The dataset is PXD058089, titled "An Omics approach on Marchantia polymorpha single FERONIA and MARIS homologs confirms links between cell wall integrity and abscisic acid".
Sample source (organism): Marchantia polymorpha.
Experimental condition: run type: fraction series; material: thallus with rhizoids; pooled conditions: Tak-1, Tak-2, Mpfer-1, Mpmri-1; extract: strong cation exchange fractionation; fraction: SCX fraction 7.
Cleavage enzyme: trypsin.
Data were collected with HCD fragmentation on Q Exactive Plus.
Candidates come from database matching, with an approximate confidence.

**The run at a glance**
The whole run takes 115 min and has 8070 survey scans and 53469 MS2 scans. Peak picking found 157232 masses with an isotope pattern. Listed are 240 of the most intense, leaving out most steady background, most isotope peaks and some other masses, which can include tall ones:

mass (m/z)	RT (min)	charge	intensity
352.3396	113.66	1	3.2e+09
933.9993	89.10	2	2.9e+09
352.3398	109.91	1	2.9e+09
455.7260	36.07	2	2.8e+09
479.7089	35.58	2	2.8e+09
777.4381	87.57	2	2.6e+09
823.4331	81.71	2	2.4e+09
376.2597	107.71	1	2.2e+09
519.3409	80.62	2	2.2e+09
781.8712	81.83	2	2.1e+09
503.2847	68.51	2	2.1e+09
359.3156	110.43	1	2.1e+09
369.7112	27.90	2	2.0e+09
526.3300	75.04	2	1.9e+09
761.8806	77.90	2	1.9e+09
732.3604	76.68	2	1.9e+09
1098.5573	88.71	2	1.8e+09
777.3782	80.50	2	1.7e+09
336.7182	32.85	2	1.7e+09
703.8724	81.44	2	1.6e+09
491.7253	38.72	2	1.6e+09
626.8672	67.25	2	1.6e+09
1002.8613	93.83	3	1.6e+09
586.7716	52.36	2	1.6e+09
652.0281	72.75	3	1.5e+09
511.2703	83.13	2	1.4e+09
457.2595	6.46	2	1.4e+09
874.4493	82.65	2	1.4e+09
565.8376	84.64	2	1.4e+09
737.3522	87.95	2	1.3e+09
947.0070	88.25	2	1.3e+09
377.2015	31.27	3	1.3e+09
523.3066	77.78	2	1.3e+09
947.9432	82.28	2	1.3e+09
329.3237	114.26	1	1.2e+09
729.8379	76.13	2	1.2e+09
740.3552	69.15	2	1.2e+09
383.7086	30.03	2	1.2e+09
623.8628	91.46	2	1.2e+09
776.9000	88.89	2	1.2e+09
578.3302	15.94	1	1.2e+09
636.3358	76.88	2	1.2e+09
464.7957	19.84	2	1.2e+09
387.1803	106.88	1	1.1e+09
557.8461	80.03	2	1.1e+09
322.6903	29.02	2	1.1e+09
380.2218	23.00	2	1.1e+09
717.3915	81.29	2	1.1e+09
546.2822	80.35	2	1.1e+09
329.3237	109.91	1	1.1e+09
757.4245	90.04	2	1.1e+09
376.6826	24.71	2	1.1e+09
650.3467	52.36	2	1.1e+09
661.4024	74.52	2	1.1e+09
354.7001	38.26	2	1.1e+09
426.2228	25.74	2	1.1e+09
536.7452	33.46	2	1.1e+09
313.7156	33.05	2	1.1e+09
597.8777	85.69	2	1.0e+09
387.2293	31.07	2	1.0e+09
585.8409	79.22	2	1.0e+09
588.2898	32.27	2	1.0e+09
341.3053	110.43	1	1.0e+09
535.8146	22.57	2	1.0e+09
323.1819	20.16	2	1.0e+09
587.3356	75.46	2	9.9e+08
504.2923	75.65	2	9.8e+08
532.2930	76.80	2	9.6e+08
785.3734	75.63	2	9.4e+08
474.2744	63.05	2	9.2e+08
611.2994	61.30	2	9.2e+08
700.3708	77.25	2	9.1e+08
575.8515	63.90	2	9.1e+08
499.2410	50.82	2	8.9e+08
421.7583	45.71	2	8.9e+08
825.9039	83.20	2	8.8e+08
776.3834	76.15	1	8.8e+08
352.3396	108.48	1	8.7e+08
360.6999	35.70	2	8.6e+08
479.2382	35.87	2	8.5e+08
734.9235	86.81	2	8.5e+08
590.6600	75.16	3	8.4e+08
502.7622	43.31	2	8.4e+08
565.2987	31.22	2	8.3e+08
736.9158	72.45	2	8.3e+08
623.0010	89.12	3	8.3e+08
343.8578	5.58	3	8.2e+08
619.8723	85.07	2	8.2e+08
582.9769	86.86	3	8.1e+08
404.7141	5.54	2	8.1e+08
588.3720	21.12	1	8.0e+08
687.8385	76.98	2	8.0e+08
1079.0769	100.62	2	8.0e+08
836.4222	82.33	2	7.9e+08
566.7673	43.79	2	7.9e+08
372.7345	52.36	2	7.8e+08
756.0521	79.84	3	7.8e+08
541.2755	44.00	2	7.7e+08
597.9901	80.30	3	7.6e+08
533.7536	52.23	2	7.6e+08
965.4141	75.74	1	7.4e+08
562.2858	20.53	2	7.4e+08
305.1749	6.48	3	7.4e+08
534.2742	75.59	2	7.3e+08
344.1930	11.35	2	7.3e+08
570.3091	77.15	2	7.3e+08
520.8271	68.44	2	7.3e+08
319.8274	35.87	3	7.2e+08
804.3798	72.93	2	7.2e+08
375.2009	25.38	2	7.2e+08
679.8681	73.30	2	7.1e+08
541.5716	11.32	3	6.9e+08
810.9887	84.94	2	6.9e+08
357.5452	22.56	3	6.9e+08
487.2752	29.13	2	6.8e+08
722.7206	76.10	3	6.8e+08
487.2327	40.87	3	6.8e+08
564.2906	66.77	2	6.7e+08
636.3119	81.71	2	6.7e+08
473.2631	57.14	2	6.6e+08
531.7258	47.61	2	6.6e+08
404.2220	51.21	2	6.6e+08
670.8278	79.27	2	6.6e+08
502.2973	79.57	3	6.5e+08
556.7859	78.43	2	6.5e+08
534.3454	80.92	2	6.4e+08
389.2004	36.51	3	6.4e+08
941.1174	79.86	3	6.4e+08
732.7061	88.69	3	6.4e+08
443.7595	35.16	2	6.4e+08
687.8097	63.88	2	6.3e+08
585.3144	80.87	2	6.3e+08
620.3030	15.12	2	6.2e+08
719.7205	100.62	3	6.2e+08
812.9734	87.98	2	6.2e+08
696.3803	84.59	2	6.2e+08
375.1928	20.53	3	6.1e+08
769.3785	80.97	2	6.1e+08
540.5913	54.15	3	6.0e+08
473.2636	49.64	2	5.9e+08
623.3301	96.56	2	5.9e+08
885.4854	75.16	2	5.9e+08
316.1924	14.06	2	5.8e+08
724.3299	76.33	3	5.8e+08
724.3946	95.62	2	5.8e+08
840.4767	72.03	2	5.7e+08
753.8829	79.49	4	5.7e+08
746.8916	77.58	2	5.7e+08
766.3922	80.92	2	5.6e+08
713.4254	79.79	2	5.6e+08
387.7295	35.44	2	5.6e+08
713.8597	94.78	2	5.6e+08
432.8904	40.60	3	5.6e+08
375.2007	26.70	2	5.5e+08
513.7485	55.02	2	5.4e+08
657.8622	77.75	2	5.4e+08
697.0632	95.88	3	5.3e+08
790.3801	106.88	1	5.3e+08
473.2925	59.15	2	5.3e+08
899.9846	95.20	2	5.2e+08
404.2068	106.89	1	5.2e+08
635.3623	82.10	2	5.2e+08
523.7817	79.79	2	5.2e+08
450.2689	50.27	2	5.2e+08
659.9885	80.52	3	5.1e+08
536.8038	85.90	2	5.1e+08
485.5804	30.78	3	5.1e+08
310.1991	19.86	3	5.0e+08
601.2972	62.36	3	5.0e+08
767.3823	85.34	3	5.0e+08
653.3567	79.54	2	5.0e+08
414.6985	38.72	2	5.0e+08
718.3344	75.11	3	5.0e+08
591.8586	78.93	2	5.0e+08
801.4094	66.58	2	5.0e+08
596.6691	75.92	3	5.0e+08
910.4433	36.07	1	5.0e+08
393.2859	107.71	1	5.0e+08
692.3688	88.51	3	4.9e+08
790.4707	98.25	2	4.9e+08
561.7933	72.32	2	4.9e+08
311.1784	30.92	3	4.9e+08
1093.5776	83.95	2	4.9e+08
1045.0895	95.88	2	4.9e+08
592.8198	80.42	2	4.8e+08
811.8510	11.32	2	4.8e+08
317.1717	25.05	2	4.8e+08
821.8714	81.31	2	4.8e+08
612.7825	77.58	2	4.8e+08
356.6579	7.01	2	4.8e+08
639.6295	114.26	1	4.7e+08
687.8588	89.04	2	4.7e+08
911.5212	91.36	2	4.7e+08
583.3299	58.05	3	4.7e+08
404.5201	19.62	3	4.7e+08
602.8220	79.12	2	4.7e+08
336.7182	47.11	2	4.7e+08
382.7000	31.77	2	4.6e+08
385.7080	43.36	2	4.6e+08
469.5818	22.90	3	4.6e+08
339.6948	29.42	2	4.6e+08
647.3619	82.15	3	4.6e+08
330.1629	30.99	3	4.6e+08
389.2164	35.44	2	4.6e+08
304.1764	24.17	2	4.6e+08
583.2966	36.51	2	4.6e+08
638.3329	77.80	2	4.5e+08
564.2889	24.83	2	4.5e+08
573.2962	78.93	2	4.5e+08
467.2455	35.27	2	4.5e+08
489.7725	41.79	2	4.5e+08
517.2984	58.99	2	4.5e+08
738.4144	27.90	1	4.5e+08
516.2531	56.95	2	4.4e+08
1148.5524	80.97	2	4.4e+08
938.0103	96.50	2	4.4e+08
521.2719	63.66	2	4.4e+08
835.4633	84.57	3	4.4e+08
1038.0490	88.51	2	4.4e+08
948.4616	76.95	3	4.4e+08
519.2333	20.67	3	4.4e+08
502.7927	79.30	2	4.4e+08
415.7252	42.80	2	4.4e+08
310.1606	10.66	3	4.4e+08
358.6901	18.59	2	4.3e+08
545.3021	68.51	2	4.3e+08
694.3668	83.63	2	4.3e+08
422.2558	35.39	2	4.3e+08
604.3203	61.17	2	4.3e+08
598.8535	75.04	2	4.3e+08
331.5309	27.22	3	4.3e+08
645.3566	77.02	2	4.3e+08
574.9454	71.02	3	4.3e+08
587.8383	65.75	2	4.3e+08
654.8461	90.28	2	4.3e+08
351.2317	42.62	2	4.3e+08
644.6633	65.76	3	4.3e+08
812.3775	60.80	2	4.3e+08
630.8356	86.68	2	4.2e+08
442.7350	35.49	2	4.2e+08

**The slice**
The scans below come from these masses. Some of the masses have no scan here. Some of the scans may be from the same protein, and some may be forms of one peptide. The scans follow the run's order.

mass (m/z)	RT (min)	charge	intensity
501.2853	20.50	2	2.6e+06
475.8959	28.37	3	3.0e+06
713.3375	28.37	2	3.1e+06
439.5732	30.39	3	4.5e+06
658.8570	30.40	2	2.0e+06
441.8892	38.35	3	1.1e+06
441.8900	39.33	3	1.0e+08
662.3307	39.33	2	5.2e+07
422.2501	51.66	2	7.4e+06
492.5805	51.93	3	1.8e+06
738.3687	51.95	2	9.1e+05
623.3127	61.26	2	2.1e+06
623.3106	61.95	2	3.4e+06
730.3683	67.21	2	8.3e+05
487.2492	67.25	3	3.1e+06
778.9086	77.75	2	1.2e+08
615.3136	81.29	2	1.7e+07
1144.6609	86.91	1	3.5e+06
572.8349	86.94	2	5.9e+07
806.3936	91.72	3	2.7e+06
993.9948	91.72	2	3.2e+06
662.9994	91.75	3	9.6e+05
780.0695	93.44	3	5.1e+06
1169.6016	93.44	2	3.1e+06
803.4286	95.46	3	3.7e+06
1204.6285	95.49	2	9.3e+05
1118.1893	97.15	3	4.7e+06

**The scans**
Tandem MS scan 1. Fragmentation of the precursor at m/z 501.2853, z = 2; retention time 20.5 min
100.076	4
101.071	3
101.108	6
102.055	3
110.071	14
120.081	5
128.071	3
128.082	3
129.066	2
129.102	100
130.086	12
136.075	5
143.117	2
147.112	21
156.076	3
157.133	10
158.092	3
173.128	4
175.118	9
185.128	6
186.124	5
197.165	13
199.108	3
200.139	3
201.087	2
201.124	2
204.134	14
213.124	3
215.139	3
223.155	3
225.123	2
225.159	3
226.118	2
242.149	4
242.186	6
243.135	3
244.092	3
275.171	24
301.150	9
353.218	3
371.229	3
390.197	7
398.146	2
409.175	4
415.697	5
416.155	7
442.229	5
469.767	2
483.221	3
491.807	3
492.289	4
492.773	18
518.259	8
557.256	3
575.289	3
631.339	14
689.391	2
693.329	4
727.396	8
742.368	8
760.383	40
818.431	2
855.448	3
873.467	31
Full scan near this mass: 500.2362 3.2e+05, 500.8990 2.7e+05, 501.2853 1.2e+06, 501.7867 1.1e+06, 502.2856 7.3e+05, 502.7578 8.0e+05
Peptide: KIEIQDAGK
Reliability: 99%
Peak labels:
101.071,Q immonium
101.108,a1
102.055,E immonium
129.066,internal AG
129.102,y1-H2O
130.086,y1-NH3
147.112,y1
186.124,y2-H2O
204.134,y2
215.139,internal IE-CO
225.123,internal IE-H2O
225.159,b2-NH3
242.149,internal IQ
242.186,b2
243.135,internal IE
244.092,internal QD
275.171,y3
353.218,b3-H2O
371.229,b3
390.197,y4
492.773,prec-NH3^2+
518.259,y5
631.339,y6
727.396,b6
742.368,y7-H2O
760.383,y7
855.448,b8
873.467,y8

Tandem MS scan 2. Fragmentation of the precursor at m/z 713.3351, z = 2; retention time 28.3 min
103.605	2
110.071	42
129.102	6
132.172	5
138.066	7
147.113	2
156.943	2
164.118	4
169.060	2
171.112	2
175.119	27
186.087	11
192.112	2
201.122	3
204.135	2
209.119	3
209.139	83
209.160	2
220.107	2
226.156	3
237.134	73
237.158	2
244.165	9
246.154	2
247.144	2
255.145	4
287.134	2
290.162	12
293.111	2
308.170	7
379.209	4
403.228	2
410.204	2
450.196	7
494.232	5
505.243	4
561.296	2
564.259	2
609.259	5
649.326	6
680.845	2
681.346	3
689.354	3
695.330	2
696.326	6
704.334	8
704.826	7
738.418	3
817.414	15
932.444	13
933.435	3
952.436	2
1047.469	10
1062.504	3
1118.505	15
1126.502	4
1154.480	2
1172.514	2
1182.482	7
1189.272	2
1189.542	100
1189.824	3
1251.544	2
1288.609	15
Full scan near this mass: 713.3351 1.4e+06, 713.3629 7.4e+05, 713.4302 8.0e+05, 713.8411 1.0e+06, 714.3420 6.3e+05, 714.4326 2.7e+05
Peptide: HVAADDGAQSALDR
Reliability: 90%
Peak labels:
110.071,H immonium
171.112,internal VA
175.119,y1
209.139,a2
237.134,b2
287.134,internal AQS
290.162,b3-H2O
308.170,b3
379.209,b4
403.228,y3
494.232,b5
561.296,y5
609.259,b6
689.354,y6
704.334,prec-H2O^2+
704.826,prec-NH3^2+
817.414,y8
932.444,y9
1047.469,y10
1118.505,y11
1172.514,y12-NH3
1189.542,y12
1251.544,b13
1288.609,y13

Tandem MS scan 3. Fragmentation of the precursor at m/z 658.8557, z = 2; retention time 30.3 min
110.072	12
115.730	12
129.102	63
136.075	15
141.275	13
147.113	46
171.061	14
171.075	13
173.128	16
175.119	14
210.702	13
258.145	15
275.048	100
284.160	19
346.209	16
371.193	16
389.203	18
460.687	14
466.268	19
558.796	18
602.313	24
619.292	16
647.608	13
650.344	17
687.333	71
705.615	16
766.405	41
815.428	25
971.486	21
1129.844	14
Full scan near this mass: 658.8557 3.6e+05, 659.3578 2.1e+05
Peptide: LSTSLKPEDAQK
Reliability: 99%
Peak labels:
129.102,y1-H2O
147.113,y1
173.128,a2
258.145,y2-NH3
284.160,b3-H2O
346.209,y3
371.193,b4-H2O
389.203,b4
558.796,y10^2+
602.313,y11^2+
650.344,prec-NH3^2+
687.333,y6
815.428,y7
971.486,b9

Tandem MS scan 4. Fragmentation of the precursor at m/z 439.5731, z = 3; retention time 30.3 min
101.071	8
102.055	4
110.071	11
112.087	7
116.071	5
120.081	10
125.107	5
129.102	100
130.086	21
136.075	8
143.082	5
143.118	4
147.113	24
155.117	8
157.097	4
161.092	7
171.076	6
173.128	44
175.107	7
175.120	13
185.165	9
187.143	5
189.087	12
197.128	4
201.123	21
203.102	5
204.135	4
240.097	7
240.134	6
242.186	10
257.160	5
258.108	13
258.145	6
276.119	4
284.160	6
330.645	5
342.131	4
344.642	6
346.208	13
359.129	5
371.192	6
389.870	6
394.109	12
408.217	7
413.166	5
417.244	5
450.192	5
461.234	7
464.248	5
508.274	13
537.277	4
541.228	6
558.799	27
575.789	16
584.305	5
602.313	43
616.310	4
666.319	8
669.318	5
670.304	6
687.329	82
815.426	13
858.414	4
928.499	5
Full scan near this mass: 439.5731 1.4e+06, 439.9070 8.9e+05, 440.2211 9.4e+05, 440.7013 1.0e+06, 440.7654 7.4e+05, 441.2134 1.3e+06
The same neutral mass as scan 3, at another charge and at about the same time. The peaks in common include that scan's y1, y3, y6, y7, y10^2+ and y11^2+.
Peptide: LSTSLKPEDAQK
Reliability: 99%
Peak labels:
101.071,Q immonium
102.055,E immonium
129.102,y1-H2O
130.086,y1-NH3
147.113,y1
161.092,internal ST-CO
171.076,internal ST-H2O
173.128,a2
189.087,internal ST
201.123,b2
242.186,internal LK
257.160,y2-H2O
258.108,internal STS-H2O
258.145,y2-NH3
276.119,internal STS
284.160,b3-H2O
342.131,internal PED
346.208,y3
371.192,b4-H2O
408.217,y7^2+
413.166,internal PEDA
461.234,y4
508.274,y9^2+
541.228,internal PEDAQ
558.799,y10^2+
602.313,y11^2+
669.318,y6-H2O
670.304,y6-NH3
687.329,y6
815.426,y7

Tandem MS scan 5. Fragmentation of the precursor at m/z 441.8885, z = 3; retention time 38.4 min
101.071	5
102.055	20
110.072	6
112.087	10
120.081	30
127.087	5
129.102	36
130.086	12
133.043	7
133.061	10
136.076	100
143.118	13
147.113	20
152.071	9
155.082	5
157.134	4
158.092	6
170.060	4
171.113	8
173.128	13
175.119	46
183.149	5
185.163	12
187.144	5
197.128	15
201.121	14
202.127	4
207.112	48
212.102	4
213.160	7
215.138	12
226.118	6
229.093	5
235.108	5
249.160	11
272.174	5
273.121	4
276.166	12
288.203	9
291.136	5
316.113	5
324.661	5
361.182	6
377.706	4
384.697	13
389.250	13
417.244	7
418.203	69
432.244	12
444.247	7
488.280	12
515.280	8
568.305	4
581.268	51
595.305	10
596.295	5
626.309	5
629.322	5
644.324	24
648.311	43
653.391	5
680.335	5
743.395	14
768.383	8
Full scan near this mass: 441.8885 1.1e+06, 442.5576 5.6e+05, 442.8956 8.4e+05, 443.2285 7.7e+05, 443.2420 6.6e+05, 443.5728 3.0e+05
Peptide: KSLDAEVYGADR
Reliability: 99%
Peak labels:
102.055,E immonium
112.087,R-NH3 immonium
136.076,Y immonium
158.092,y1-NH3
175.119,y1
273.121,y2-NH3
291.136,y5^2+
316.113,internal DAE
361.182,y3
418.203,y4
444.247,b4
515.280,b5
581.268,y5
626.309,b6-H2O
644.324,b6
680.335,y6
743.395,b7

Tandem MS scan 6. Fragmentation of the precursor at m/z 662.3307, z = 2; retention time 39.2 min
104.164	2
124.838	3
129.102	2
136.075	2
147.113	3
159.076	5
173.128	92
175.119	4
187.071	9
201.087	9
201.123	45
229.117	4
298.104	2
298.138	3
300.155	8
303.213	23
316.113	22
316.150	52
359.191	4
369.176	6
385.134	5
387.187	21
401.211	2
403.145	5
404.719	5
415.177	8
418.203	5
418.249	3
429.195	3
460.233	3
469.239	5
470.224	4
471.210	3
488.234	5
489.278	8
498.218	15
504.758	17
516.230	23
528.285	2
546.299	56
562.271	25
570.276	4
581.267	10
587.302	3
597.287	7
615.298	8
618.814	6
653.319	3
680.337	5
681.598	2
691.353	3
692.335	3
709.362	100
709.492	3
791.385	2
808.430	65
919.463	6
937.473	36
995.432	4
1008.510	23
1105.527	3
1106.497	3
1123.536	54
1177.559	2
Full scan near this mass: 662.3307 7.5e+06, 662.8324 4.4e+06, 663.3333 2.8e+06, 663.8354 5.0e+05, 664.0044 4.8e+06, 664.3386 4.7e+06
Peptide: SLDAEVYGADRK
Reliability: 99%
Peak labels:
129.102,y1-H2O
136.075,Y immonium
147.113,y1
159.076,internal DA-CO
173.128,a2
187.071,internal DA
201.087,internal AE
201.123,b2
229.117,internal LD
298.104,internal DAE-H2O
298.138,b3-H2O
300.155,internal LDA
303.213,y2
316.113,internal DAE
316.150,b3
359.191,a4
369.176,b4-H2O
387.187,b4
401.211,y3-NH3
404.719,y7^2+
429.195,internal LDAE
460.233,y8-H2O^2+
469.239,y8^2+
488.234,a5
489.278,y4
498.218,b5-H2O
504.758,y9^2+
516.230,b5
528.285,y5-H2O
546.299,y5
562.271,y10^2+
587.302,a6
597.287,b6-H2O
615.298,b6
618.814,y11^2+
653.319,prec-H2O^2+
691.353,y6-H2O
692.335,y6-NH3
709.362,y6
808.430,y7
919.463,y8-H2O
937.473,y8
1008.510,y9
1105.527,y10-H2O
1123.536,y10

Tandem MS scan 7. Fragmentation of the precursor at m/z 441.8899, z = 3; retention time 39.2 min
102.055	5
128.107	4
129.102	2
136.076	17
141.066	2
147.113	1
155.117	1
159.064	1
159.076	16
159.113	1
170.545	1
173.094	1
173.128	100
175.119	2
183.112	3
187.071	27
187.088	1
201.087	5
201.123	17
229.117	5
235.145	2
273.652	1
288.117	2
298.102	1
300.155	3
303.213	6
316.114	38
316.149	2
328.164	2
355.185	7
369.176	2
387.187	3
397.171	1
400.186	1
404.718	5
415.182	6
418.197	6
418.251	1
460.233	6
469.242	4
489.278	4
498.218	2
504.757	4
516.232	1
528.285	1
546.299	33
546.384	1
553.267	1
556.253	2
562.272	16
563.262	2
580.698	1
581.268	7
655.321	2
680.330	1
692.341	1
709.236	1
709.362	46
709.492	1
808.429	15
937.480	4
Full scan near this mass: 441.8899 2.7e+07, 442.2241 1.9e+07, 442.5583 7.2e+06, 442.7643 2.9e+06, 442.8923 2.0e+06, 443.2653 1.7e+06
The same neutral mass as scan 6, at another charge and at about the same time. Recurring here: that scan's y5, y6, y7, y7^2+, y8, y8^2+, y9^2+ and y10^2+.
Peptide: SLDAEVYGADRK
Reliability: 99%
Peak labels:
102.055,E immonium
129.102,y1-H2O
136.076,Y immonium
147.113,y1
159.076,internal DA-CO
173.094,internal AE-CO
173.128,a2
183.112,b2-H2O
187.071,internal DA
201.087,internal AE
201.123,b2
229.117,internal LD
273.652,y5^2+
298.102,internal DAE-H2O
300.155,internal LDA
303.213,y2
316.114,internal DAE
316.149,b3
355.185,y6^2+
369.176,b4-H2O
387.187,b4
404.718,y7^2+
415.182,internal DAEV
460.233,y8-H2O^2+
469.242,y8^2+
489.278,y4
498.218,b5-H2O
504.757,y9^2+
516.232,b5
528.285,y5-H2O
546.299,y5
553.267,y10-H2O^2+
562.272,y10^2+
692.341,y6-NH3
709.362,y6
808.429,y7
937.480,y8

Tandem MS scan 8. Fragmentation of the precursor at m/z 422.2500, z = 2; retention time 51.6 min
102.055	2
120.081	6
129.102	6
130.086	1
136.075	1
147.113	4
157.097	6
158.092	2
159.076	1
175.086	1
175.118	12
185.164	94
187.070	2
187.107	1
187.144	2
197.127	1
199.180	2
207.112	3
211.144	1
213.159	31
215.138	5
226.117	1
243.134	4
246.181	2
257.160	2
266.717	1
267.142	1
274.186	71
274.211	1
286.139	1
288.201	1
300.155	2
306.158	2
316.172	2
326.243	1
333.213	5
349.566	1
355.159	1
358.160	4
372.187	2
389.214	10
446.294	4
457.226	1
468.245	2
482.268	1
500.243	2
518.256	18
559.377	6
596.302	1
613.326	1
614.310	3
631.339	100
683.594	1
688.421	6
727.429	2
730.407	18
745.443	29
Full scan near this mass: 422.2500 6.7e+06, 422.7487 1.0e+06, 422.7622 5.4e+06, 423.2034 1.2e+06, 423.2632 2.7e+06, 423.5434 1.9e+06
Peptide: LVLEDVR
Reliability: 99%
Peak labels:
102.055,E immonium
158.092,y1-NH3
175.118,y1
185.164,a2
213.159,b2
215.138,internal LE-CO
243.134,internal LE
257.160,y2-NH3
274.186,y2
316.172,y5^2+
326.243,b3
358.160,internal LED
372.187,y3-NH3
389.214,y3
457.226,internal VLED
500.243,y4-H2O
518.256,y4
613.326,y5-H2O
614.310,y5-NH3
631.339,y5
730.407,y6
Likely co-fragmented peptide: VGELLSVK [z=2] - y1 147.113, b2 157.097, y2 246.181, b3 286.139, y3 333.213, y4 446.294, y5 559.377, y6 688.421, y7 745.443

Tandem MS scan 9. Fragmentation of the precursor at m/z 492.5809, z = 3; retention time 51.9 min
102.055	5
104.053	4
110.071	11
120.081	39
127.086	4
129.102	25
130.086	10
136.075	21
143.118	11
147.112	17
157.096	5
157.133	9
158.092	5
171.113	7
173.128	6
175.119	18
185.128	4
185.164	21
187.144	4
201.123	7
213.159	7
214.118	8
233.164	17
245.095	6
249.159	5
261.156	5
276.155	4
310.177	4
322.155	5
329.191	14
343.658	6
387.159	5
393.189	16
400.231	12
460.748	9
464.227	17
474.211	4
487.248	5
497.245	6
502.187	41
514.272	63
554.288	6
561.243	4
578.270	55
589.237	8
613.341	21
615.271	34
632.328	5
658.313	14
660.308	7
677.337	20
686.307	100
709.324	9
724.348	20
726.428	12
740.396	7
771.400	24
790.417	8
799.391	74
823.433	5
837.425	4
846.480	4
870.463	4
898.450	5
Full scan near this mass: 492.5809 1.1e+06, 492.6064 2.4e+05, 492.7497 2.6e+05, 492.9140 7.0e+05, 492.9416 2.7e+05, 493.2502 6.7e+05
Peptide: RDDDIALVNAAM[+15.9949]R
Reliability: 99%
Peak labels:
104.053,M immonium
157.133,internal IA-CO
158.092,y1-NH3
175.119,y1
185.128,internal IA
185.164,internal LV-CO
213.159,internal LV
214.118,internal VN
322.155,y2
329.191,y3-CH4SO
343.658,b6^2+
387.159,b3
393.189,y3
400.231,y4-CH4SO
464.227,y4
502.187,b4
514.272,y5-CH4SO
561.243,y5-NH3
578.270,y5
613.341,y6-CH4SO
615.271,b5
658.313,a6
660.308,y12^2+
677.337,y6
686.307,b6
771.400,a7
790.417,y7
799.391,b7
870.463,a8
898.450,b8

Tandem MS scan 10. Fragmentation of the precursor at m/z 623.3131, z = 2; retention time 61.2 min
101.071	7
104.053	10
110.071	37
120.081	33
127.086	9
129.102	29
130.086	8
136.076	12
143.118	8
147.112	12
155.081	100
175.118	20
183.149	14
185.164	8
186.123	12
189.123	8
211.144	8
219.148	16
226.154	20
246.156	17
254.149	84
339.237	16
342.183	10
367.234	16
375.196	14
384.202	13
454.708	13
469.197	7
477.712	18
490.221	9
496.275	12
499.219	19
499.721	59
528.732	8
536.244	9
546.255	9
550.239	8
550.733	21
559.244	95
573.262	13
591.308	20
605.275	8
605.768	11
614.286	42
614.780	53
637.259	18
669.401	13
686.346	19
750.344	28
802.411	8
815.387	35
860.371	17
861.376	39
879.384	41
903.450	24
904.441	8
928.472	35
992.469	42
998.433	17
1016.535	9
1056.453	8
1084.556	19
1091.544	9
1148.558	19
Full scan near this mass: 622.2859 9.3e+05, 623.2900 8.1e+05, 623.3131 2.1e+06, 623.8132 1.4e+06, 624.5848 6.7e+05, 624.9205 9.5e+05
Peptide: PGVLELM[+15.9949]DEAR
Reliability: 99%
Peak labels:
104.053,M immonium
127.086,a2
155.081,b2
175.118,y1
226.154,a3
246.156,y2
254.149,b3
339.237,a4
367.234,b4
375.196,y3
490.221,y4
496.275,b5
573.262,y5-CH4SO
591.308,prec-CH4SO^2+
637.259,y5
686.346,y6-CH4SO
750.344,y6
815.387,y7-CH4SO
861.376,y7-H2O
879.384,y7
928.472,y8-CH4SO
992.469,y8
1084.556,y10-CH4SO
1091.544,y9
1148.558,y10

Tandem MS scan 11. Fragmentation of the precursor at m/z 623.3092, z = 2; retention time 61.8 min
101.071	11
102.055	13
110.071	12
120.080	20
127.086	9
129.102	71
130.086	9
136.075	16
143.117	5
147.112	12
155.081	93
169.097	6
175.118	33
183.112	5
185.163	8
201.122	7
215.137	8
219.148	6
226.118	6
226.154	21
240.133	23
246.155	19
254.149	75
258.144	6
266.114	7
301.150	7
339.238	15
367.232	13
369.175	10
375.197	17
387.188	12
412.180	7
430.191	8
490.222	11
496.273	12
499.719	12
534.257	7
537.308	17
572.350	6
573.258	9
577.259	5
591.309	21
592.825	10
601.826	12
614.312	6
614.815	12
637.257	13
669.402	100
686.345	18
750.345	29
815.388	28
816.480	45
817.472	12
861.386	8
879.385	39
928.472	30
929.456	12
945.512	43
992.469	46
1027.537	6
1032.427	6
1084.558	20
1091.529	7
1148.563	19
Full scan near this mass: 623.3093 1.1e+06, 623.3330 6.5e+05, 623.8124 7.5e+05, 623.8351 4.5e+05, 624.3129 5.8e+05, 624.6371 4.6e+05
Same precursor as scan 10. The peaks in common include scan 10's y3, y4, y5, y6, y7, y8, y9 and y10.
Peptide: PGVLELM[+15.9949]DEAR
Reliability: 99%
Peak labels:
102.055,E immonium
127.086,a2
155.081,b2
175.118,y1
226.154,a3
246.155,y2
254.149,b3
339.238,a4
367.232,b4
375.197,y3
490.222,y4
496.273,b5
573.258,y5-CH4SO
591.309,prec-CH4SO^2+
637.257,y5
686.345,y6-CH4SO
750.345,y6
815.388,y7-CH4SO
879.385,y7
928.472,y8-CH4SO
992.469,y8
1027.537,y9-CH4SO
1084.558,y10-CH4SO
1091.529,y9
1148.563,y10

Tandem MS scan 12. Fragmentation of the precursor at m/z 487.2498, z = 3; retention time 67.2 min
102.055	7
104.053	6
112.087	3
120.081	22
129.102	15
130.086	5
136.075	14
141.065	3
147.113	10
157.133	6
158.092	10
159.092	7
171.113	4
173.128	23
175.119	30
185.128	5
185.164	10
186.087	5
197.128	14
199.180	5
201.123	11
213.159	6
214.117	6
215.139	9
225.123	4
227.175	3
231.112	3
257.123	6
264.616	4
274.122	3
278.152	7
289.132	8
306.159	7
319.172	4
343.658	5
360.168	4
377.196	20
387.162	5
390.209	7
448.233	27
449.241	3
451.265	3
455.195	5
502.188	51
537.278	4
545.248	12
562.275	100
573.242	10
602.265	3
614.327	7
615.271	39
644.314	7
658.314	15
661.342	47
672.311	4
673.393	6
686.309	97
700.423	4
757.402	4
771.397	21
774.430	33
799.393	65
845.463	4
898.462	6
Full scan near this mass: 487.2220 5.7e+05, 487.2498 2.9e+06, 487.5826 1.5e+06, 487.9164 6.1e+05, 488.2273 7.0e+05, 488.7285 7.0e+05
Relative to scan 9, the neutral mass is about 15.99 Da lighter. Recurring here: that scan's b3, b4, b5, b6, b6^2+, b7, b8 and y1. Shifted by that mass: scan 9's y2 to 306.159, y3 to 377.196, y4 to 448.233, y5 to 562.275, y6 to 661.342.
Peptide: RDDDIALVNAAMR
Reliability: 99%
Peak labels:
104.053,M immonium
112.087,R-NH3 immonium
157.133,internal IA-CO
158.092,y1-NH3
175.119,y1
185.128,internal IA
185.164,internal LV-CO
186.087,internal NA
213.159,internal LV
214.117,internal VN
257.123,internal NAA
274.122,internal AAM
289.132,y2-NH3
306.159,y2
343.658,b6^2+
360.168,y3-NH3
377.196,y3
387.162,b3
448.233,y4
502.188,b4
545.248,y5-NH3
562.275,y5
615.271,b5
644.314,y6-NH3
658.314,a6
661.342,y6
686.309,b6
757.402,y7-NH3
771.397,a7
774.430,y7
799.393,b7
845.463,y8
898.462,b8

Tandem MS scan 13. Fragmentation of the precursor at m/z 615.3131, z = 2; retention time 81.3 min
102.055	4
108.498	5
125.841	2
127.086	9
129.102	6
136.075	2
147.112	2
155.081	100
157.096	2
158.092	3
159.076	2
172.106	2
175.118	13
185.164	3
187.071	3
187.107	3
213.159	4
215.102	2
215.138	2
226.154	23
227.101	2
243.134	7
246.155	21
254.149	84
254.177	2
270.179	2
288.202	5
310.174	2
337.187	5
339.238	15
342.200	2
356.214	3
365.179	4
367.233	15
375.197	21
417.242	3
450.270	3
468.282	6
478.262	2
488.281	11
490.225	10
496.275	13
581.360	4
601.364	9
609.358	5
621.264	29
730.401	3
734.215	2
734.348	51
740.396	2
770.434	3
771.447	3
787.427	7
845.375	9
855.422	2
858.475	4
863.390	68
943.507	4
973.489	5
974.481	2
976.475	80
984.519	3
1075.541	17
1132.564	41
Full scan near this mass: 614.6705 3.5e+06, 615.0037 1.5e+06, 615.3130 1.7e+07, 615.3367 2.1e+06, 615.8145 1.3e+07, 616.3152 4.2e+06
Against scan 11, this peptide measures about 15.99 Da lighter. Recurring here: scan 11's b2, b3, b4, b5, y1, y2, y3 and y4. Shifted by that mass: that scan's y5 to 621.264, y6 to 734.348, y7 to 863.390, y8 to 976.475, y9 to 1075.541.
Peptide: PGVLELMDEAR
Reliability: 99%
Peak labels:
102.055,E immonium
127.086,a2
129.102,internal GV-CO
155.081,b2
157.096,internal GV
158.092,y1-NH3
175.118,y1
185.164,internal VL-CO
213.159,internal VL
215.138,internal LE-CO
226.154,a3
243.134,internal LE
246.155,y2
254.149,b3
270.179,internal GVL
339.238,a4
342.200,internal VLE
356.214,internal LEL
367.233,b4
375.197,y3
468.282,a5
478.262,b5-H2O
490.225,y4
496.275,b5
581.360,a6
609.358,b6
621.264,y5
734.348,y6
740.396,b7
845.375,y7-H2O
855.422,b8
863.390,y7
976.475,y8
1075.541,y9
1132.564,y10

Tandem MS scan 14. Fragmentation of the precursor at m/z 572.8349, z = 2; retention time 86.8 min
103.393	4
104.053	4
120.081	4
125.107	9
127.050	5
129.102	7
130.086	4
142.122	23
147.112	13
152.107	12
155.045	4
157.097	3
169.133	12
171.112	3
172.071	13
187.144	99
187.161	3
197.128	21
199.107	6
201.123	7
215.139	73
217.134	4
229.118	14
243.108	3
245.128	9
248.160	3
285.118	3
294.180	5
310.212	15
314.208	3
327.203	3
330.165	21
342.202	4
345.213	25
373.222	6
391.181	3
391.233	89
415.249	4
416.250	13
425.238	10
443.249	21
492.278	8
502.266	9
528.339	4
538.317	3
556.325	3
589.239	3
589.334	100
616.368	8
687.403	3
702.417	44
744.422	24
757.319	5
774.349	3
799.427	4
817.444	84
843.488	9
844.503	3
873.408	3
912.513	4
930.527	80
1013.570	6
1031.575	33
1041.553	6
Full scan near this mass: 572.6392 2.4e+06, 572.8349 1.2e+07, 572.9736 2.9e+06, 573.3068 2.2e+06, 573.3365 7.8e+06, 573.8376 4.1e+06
Peptide: LTIDIPTPFK
Reliability: 99%
Peak labels:
120.081,F immonium
129.102,y1-H2O
130.086,y1-NH3
147.112,y1
171.112,internal PT-CO
187.144,a2
197.128,b2-H2O
199.107,internal PT
201.123,internal ID-CO
215.139,b2
217.134,internal PF-CO
229.118,internal ID
245.128,internal PF
294.180,y2
310.212,b3-H2O
330.165,internal TID
342.202,internal IDI
373.222,y3-H2O
391.233,y3
425.238,b4-H2O
443.249,b4
492.278,y4
538.317,b5-H2O
589.334,y5
702.417,y6
799.427,y7-H2O
817.444,y7
912.513,y8-H2O
930.527,y8
1013.570,y9-H2O
1031.575,y9

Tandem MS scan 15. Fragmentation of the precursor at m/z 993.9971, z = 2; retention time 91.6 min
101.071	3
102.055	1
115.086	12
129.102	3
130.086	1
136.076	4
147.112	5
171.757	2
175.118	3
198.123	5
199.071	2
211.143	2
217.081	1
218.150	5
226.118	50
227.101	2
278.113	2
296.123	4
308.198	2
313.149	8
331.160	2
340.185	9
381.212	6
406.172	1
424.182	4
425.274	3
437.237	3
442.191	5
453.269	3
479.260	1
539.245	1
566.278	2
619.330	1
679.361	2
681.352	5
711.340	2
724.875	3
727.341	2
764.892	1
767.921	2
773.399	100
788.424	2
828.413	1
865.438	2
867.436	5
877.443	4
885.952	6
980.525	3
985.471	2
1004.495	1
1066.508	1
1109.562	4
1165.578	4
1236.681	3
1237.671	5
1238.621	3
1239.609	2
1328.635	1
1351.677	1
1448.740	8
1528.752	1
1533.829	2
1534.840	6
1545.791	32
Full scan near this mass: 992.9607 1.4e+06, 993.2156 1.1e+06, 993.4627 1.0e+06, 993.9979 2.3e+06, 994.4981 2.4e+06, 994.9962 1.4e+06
Peptide: ESPQPPLEELWSNVYAK
Reliability: 99%
Peak labels:
101.071,Q immonium
102.055,a1
129.102,y1-H2O
130.086,y1-NH3
136.076,Y immonium
147.112,y1
198.123,internal PQ-CO
199.071,b2-H2O
211.143,internal PL
217.081,b2
218.150,y2
226.118,internal PQ
296.123,b3-H2O
308.198,internal PPL
313.149,internal SPQ
340.185,internal PLE
381.212,y3
424.182,b4-H2O
437.237,internal PPLE
442.191,b4
539.245,b5
566.278,internal PPLEE
679.361,internal PPLEEL
681.352,y6
724.875,y12^2+
764.892,y13-NH3^2+
773.399,y13^2+
828.413,y14-H2O^2+
867.436,y7
877.443,y15-NH3^2+
885.952,y15^2+
980.525,y8
985.471,prec-NH3^2+
1109.562,y9
1351.677,y11
1448.740,y12
1528.752,y13-NH3
1545.791,y13

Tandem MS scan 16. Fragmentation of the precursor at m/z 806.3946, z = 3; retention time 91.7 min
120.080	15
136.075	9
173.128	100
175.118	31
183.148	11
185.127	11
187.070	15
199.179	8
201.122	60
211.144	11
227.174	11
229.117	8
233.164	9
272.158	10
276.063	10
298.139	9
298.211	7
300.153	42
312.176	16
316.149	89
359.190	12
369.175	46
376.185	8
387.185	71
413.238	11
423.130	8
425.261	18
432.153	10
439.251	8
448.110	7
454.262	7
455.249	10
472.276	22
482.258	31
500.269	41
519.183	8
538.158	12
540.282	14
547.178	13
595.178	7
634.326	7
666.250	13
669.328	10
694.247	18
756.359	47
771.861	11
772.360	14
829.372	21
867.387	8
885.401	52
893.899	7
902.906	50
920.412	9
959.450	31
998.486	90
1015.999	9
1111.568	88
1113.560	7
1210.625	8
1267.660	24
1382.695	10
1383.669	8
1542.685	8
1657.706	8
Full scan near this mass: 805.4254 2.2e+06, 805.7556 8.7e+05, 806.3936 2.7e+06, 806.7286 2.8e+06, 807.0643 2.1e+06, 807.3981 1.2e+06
Peptide: SLDALIFDC[+57.0215]DGVILESEDLHR
Reliability: 99%
Peak labels:
120.080,F immonium
173.128,a2
175.118,y1
185.127,internal AL
187.070,internal DA
199.179,internal LI-CO
201.122,b2
227.174,internal LI
229.117,internal LD
276.063,internal DC[+57.0215]
298.139,b3-H2O
298.211,internal ALI
300.153,internal LDA
312.176,y2
316.149,b3
359.190,a4
369.175,b4-H2O
376.185,internal IFD
387.185,b4
413.238,internal LDAL
423.130,internal FDC[+57.0215]
425.261,y3
432.153,internal C[+57.0215]DGV
448.110,internal DC[+57.0215]DG
472.276,a5
482.258,b5-H2O
500.269,b5
538.158,internal FDC[+57.0215]D
540.282,y4
669.328,y5
756.359,y6
771.861,y13^2+
772.360,y13^2+ 13C
829.372,y14^2+
867.387,y7-H2O
885.401,y7
893.899,y15-H2O^2+
902.906,y15^2+
959.450,y16^2+
998.486,y8
1015.999,y17^2+
1111.568,y9
1267.660,y11
1382.695,y12

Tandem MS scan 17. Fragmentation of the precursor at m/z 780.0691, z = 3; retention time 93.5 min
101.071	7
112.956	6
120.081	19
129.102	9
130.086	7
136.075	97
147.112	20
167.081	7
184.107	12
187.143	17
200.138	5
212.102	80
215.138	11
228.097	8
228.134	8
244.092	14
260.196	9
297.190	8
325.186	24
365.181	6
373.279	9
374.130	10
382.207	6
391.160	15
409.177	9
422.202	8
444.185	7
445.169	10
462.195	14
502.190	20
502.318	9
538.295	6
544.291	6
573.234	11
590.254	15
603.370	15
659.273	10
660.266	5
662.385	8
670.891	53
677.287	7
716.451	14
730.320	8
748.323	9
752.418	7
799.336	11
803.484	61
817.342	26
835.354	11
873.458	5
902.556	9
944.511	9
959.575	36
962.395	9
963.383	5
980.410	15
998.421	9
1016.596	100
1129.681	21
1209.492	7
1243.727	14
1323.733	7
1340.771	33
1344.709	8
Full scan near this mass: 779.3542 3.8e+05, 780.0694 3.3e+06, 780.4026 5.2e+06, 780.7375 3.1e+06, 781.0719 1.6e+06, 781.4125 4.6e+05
Peptide: QDFAGASASYPNLGGVSLTELIK
Reliability: 99%
Peak labels:
101.071,a1
120.081,F immonium
129.102,y1-H2O
130.086,y1-NH3
136.075,Y immonium
147.112,y1
184.107,internal PN-CO
187.143,y3^2+
200.138,internal NL-CO
212.102,internal PN
215.138,internal LT
228.134,internal NL
244.092,b2
260.196,y2
325.186,internal PNL
373.279,y3
374.130,b3-NH3
382.207,internal PNLG
391.160,b3
444.185,b4-H2O
445.169,b4-NH3
462.195,b4
502.190,b5-NH3
502.318,y4
538.295,internal PNLGGV
573.234,b6-NH3
590.254,b6
603.370,y5
659.273,b7-H2O
660.266,b7-NH3
670.891,y13^2+
677.287,b7
716.451,y6
730.320,b8-H2O
748.323,b8
752.418,y14^2+
803.484,y7
817.342,b9-H2O
835.354,b9
902.556,y8
959.575,y9
980.410,b10-H2O
998.421,b10
1016.596,y10
1129.681,y11
1243.727,y12
1340.771,y13

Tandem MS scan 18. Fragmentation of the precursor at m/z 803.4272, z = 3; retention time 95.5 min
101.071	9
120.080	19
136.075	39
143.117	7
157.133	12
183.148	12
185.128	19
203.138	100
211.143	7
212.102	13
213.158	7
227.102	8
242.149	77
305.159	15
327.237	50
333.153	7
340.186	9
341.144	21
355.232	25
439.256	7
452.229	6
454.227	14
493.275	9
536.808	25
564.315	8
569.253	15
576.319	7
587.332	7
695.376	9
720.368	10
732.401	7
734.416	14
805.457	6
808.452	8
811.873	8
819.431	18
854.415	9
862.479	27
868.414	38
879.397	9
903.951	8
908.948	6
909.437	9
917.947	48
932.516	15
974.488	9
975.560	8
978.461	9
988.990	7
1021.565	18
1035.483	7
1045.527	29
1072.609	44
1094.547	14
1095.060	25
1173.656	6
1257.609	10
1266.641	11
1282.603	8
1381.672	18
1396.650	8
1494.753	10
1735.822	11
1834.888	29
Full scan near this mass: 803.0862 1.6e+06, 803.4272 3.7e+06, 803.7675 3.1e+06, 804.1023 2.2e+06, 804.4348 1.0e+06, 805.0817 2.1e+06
Peptide: AGGFFGGN[+0.9840]GIVGAQTPLGAGLAFAQK at M+1
Reliability: 90%
Peak labels:
101.071,a2
120.080,F immonium
305.159,a4
333.153,b4
493.275,y4
536.808,y11^2+
564.315,y5
587.332,y12^2+
734.416,y7
805.457,y8
862.479,y9
879.397,b10
975.560,y10
978.461,b11
1035.483,b12
1072.609,y11
1173.656,y12

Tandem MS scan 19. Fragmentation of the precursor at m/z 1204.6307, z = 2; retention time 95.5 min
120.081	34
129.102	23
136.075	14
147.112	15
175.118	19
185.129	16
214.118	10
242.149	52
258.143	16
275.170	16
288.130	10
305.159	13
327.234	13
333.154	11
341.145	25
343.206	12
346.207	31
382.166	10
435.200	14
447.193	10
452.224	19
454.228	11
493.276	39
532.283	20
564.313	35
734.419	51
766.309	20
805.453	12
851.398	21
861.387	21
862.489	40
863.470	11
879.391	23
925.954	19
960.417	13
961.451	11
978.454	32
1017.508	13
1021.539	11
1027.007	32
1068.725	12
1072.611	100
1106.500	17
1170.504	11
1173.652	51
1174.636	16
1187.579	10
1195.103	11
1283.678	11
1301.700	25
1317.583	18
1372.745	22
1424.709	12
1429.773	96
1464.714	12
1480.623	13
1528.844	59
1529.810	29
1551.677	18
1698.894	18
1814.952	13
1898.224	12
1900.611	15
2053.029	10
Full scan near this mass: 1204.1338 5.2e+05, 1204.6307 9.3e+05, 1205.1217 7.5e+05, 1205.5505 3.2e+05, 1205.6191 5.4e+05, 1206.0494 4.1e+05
Peptide: AGGFFGGN[+0.9840]GIVGAQTPLGAGLAFAQK at M+1
Reliability: 90%
Peak labels:
120.081,F immonium
129.102,y1-H2O
147.112,y1
185.129,internal LA
242.149,internal LGA
258.143,y2-NH3
275.170,y2
305.159,a4
333.154,b4
346.207,y3
493.276,y4
564.313,y5
734.419,y7
766.309,b9
805.453,y8
851.398,a10
861.387,b10-H2O
862.489,y9
879.391,b10
961.451,b11-NH3
978.454,b11
1072.611,y11
1106.500,b13
1173.652,y12
1195.103,prec-H2O^2+
1283.678,y13-H2O
1301.700,y13
1372.745,y14
1429.773,y15
1528.844,y16

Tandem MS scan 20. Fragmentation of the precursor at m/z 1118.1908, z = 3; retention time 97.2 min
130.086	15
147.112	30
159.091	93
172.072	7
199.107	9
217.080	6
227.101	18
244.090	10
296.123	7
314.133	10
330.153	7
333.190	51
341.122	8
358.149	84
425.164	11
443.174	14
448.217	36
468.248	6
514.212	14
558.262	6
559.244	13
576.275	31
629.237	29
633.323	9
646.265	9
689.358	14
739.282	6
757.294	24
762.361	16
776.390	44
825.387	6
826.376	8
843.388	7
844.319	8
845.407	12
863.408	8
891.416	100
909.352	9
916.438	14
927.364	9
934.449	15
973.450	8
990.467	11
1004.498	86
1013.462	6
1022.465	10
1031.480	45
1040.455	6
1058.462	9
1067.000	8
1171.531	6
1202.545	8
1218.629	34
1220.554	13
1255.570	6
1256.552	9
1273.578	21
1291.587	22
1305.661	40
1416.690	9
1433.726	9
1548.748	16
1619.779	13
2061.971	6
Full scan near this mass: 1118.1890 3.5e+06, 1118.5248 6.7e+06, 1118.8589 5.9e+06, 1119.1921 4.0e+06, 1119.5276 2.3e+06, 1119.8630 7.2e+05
Peptide: NGWPTSSLFETAPESEADQSTLIDSLQDWK
Reliability: 99%
Peak labels:
130.086,y1-NH3
147.112,y1
159.091,W immonium
172.072,b2
199.107,internal PT
217.080,internal ES
227.101,internal PE
244.090,internal DQ
296.123,internal PES-H2O
314.133,internal PES
330.153,a3
333.190,y2
341.122,b3-NH3
358.149,b3
443.174,internal PESE
448.217,y3
514.212,internal PESEA
558.262,y4-H2O
559.244,y4-NH3
576.275,y4
629.237,internal PESEAD
633.323,internal PTSSLF
689.358,y5
776.390,y6
825.387,b8-H2O
826.376,b8-NH3
843.388,b8
891.416,y7
990.467,b9
1004.498,y8
1022.465,y18-H2O^2+
1031.480,y18^2+
1067.000,y19^2+
1202.545,b11-H2O
1218.629,y10
1220.554,b11
1255.570,y22^2+
1273.578,b12-H2O
1291.587,b12
1305.661,y11
1416.690,y12-NH3
1433.726,y12
1548.748,y13
1619.779,y14

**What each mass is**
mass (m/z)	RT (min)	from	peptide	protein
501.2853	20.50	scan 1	KIEIQDAGK	arginyltransferase (A0A176W2V3)
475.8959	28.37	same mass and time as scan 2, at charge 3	HVAADDGAQSALDR	arginyltransferase (A0A176W2V3)
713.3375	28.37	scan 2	HVAADDGAQSALDR	arginyltransferase (A0A176W2V3)
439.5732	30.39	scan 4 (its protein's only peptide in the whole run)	LSTSLKPEDAQK	Uncharacterized protein (A0A176W4Z9) (rests on one peptide)
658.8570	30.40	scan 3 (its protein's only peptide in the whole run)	LSTSLKPEDAQK	Uncharacterized protein (A0A176W4Z9) (rests on one peptide)
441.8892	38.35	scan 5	KSLDAEVYGADR	Pyruvate dehydrogenase E1 component subunit alpha (A0A176VEE8)
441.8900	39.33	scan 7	SLDAEVYGADRK	Pyruvate dehydrogenase E1 component subunit alpha (A0A176VEE8)
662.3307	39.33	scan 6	SLDAEVYGADRK	Pyruvate dehydrogenase E1 component subunit alpha (A0A176VEE8)
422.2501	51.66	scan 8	LVLEDVR	Beta-galactosidase (A0A176WMT0)
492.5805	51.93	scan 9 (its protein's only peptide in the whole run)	RDDDIALVNAAM[+15.9949]R	xanthine dehydrogenase (A0A176VEQ9) (rests on one peptide)
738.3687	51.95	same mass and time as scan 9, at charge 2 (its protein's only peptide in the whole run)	RDDDIALVNAAM[+15.9949]R	xanthine dehydrogenase (A0A176VEQ9) (rests on one peptide)
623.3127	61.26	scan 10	PGVLELM[+15.9949]DEAR	Haloacid dehalogenase-like hydrolase domain-containing protein (A0A176WJB6)
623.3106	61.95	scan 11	PGVLELM[+15.9949]DEAR	Haloacid dehalogenase-like hydrolase domain-containing protein (A0A176WJB6)
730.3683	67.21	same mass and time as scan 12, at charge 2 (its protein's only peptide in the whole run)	RDDDIALVNAAMR	xanthine dehydrogenase (A0A176VEQ9) (rests on one peptide)
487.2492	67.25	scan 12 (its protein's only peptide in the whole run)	RDDDIALVNAAMR	xanthine dehydrogenase (A0A176VEQ9) (rests on one peptide)
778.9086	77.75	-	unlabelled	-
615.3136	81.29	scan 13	PGVLELMDEAR	Haloacid dehalogenase-like hydrolase domain-containing protein (A0A176WJB6)
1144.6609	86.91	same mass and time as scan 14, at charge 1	LTIDIPTPFK	Pyruvate dehydrogenase E1 component subunit alpha (A0A176VEE8)
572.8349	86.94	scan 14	LTIDIPTPFK	Pyruvate dehydrogenase E1 component subunit alpha (A0A176VEE8)
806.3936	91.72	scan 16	SLDALIFDC[+57.0215]DGVILESEDLHR	Haloacid dehalogenase-like hydrolase domain-containing protein (A0A176WJB6)
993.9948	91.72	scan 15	ESPQPPLEELWSNVYAK	Pyruvate dehydrogenase E1 component subunit alpha (A0A176VEE8)
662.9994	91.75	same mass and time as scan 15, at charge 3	ESPQPPLEELWSNVYAK	Pyruvate dehydrogenase E1 component subunit alpha (A0A176VEE8)
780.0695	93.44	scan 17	QDFAGASASYPNLGGVSLTELIK	Haloacid dehalogenase-like hydrolase domain-containing protein (A0A176WJB6)
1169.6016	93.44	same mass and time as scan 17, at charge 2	QDFAGASASYPNLGGVSLTELIK	Haloacid dehalogenase-like hydrolase domain-containing protein (A0A176WJB6)
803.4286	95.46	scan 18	AGGFFGGN[+0.9840]GIVGAQTPLGAGLAFAQK at M+1	Pyruvate dehydrogenase E1 component subunit alpha (A0A176VEE8)
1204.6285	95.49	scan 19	AGGFFGGN[+0.9840]GIVGAQTPLGAGLAFAQK at M+1	Pyruvate dehydrogenase E1 component subunit alpha (A0A176VEE8)
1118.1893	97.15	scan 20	NGWPTSSLFETAPESEADQSTLIDSLQDWK	Haloacid dehalogenase-like hydrolase domain-containing protein (A0A176WJB6)

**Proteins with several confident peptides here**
- Scans 1 and 2: 2 peptides of arginyltransferase (AXG93_2407s1040, A0A176W2V3). These scans cover residues 279-287 and 611-624 of its 687 residues.
- Scans 5, 6, 7, 14, 15, 18 and 19: 5 peptides of Pyruvate dehydrogenase E1 component subunit alpha (AXG93_2556s1140, A0A176VEE8). These scans cover residues 44-53, 169-194 and 366-394 of its 428 residues.
- Scans 10, 11, 13, 16, 17 and 20: 4 peptides of Haloacid dehalogenase-like hydrolase domain-containing protein (AXG93_3218s1170, A0A176WJB6). These scans cover residues 95-115, 162-191, 207-217 and 314-336 of its 345 residues.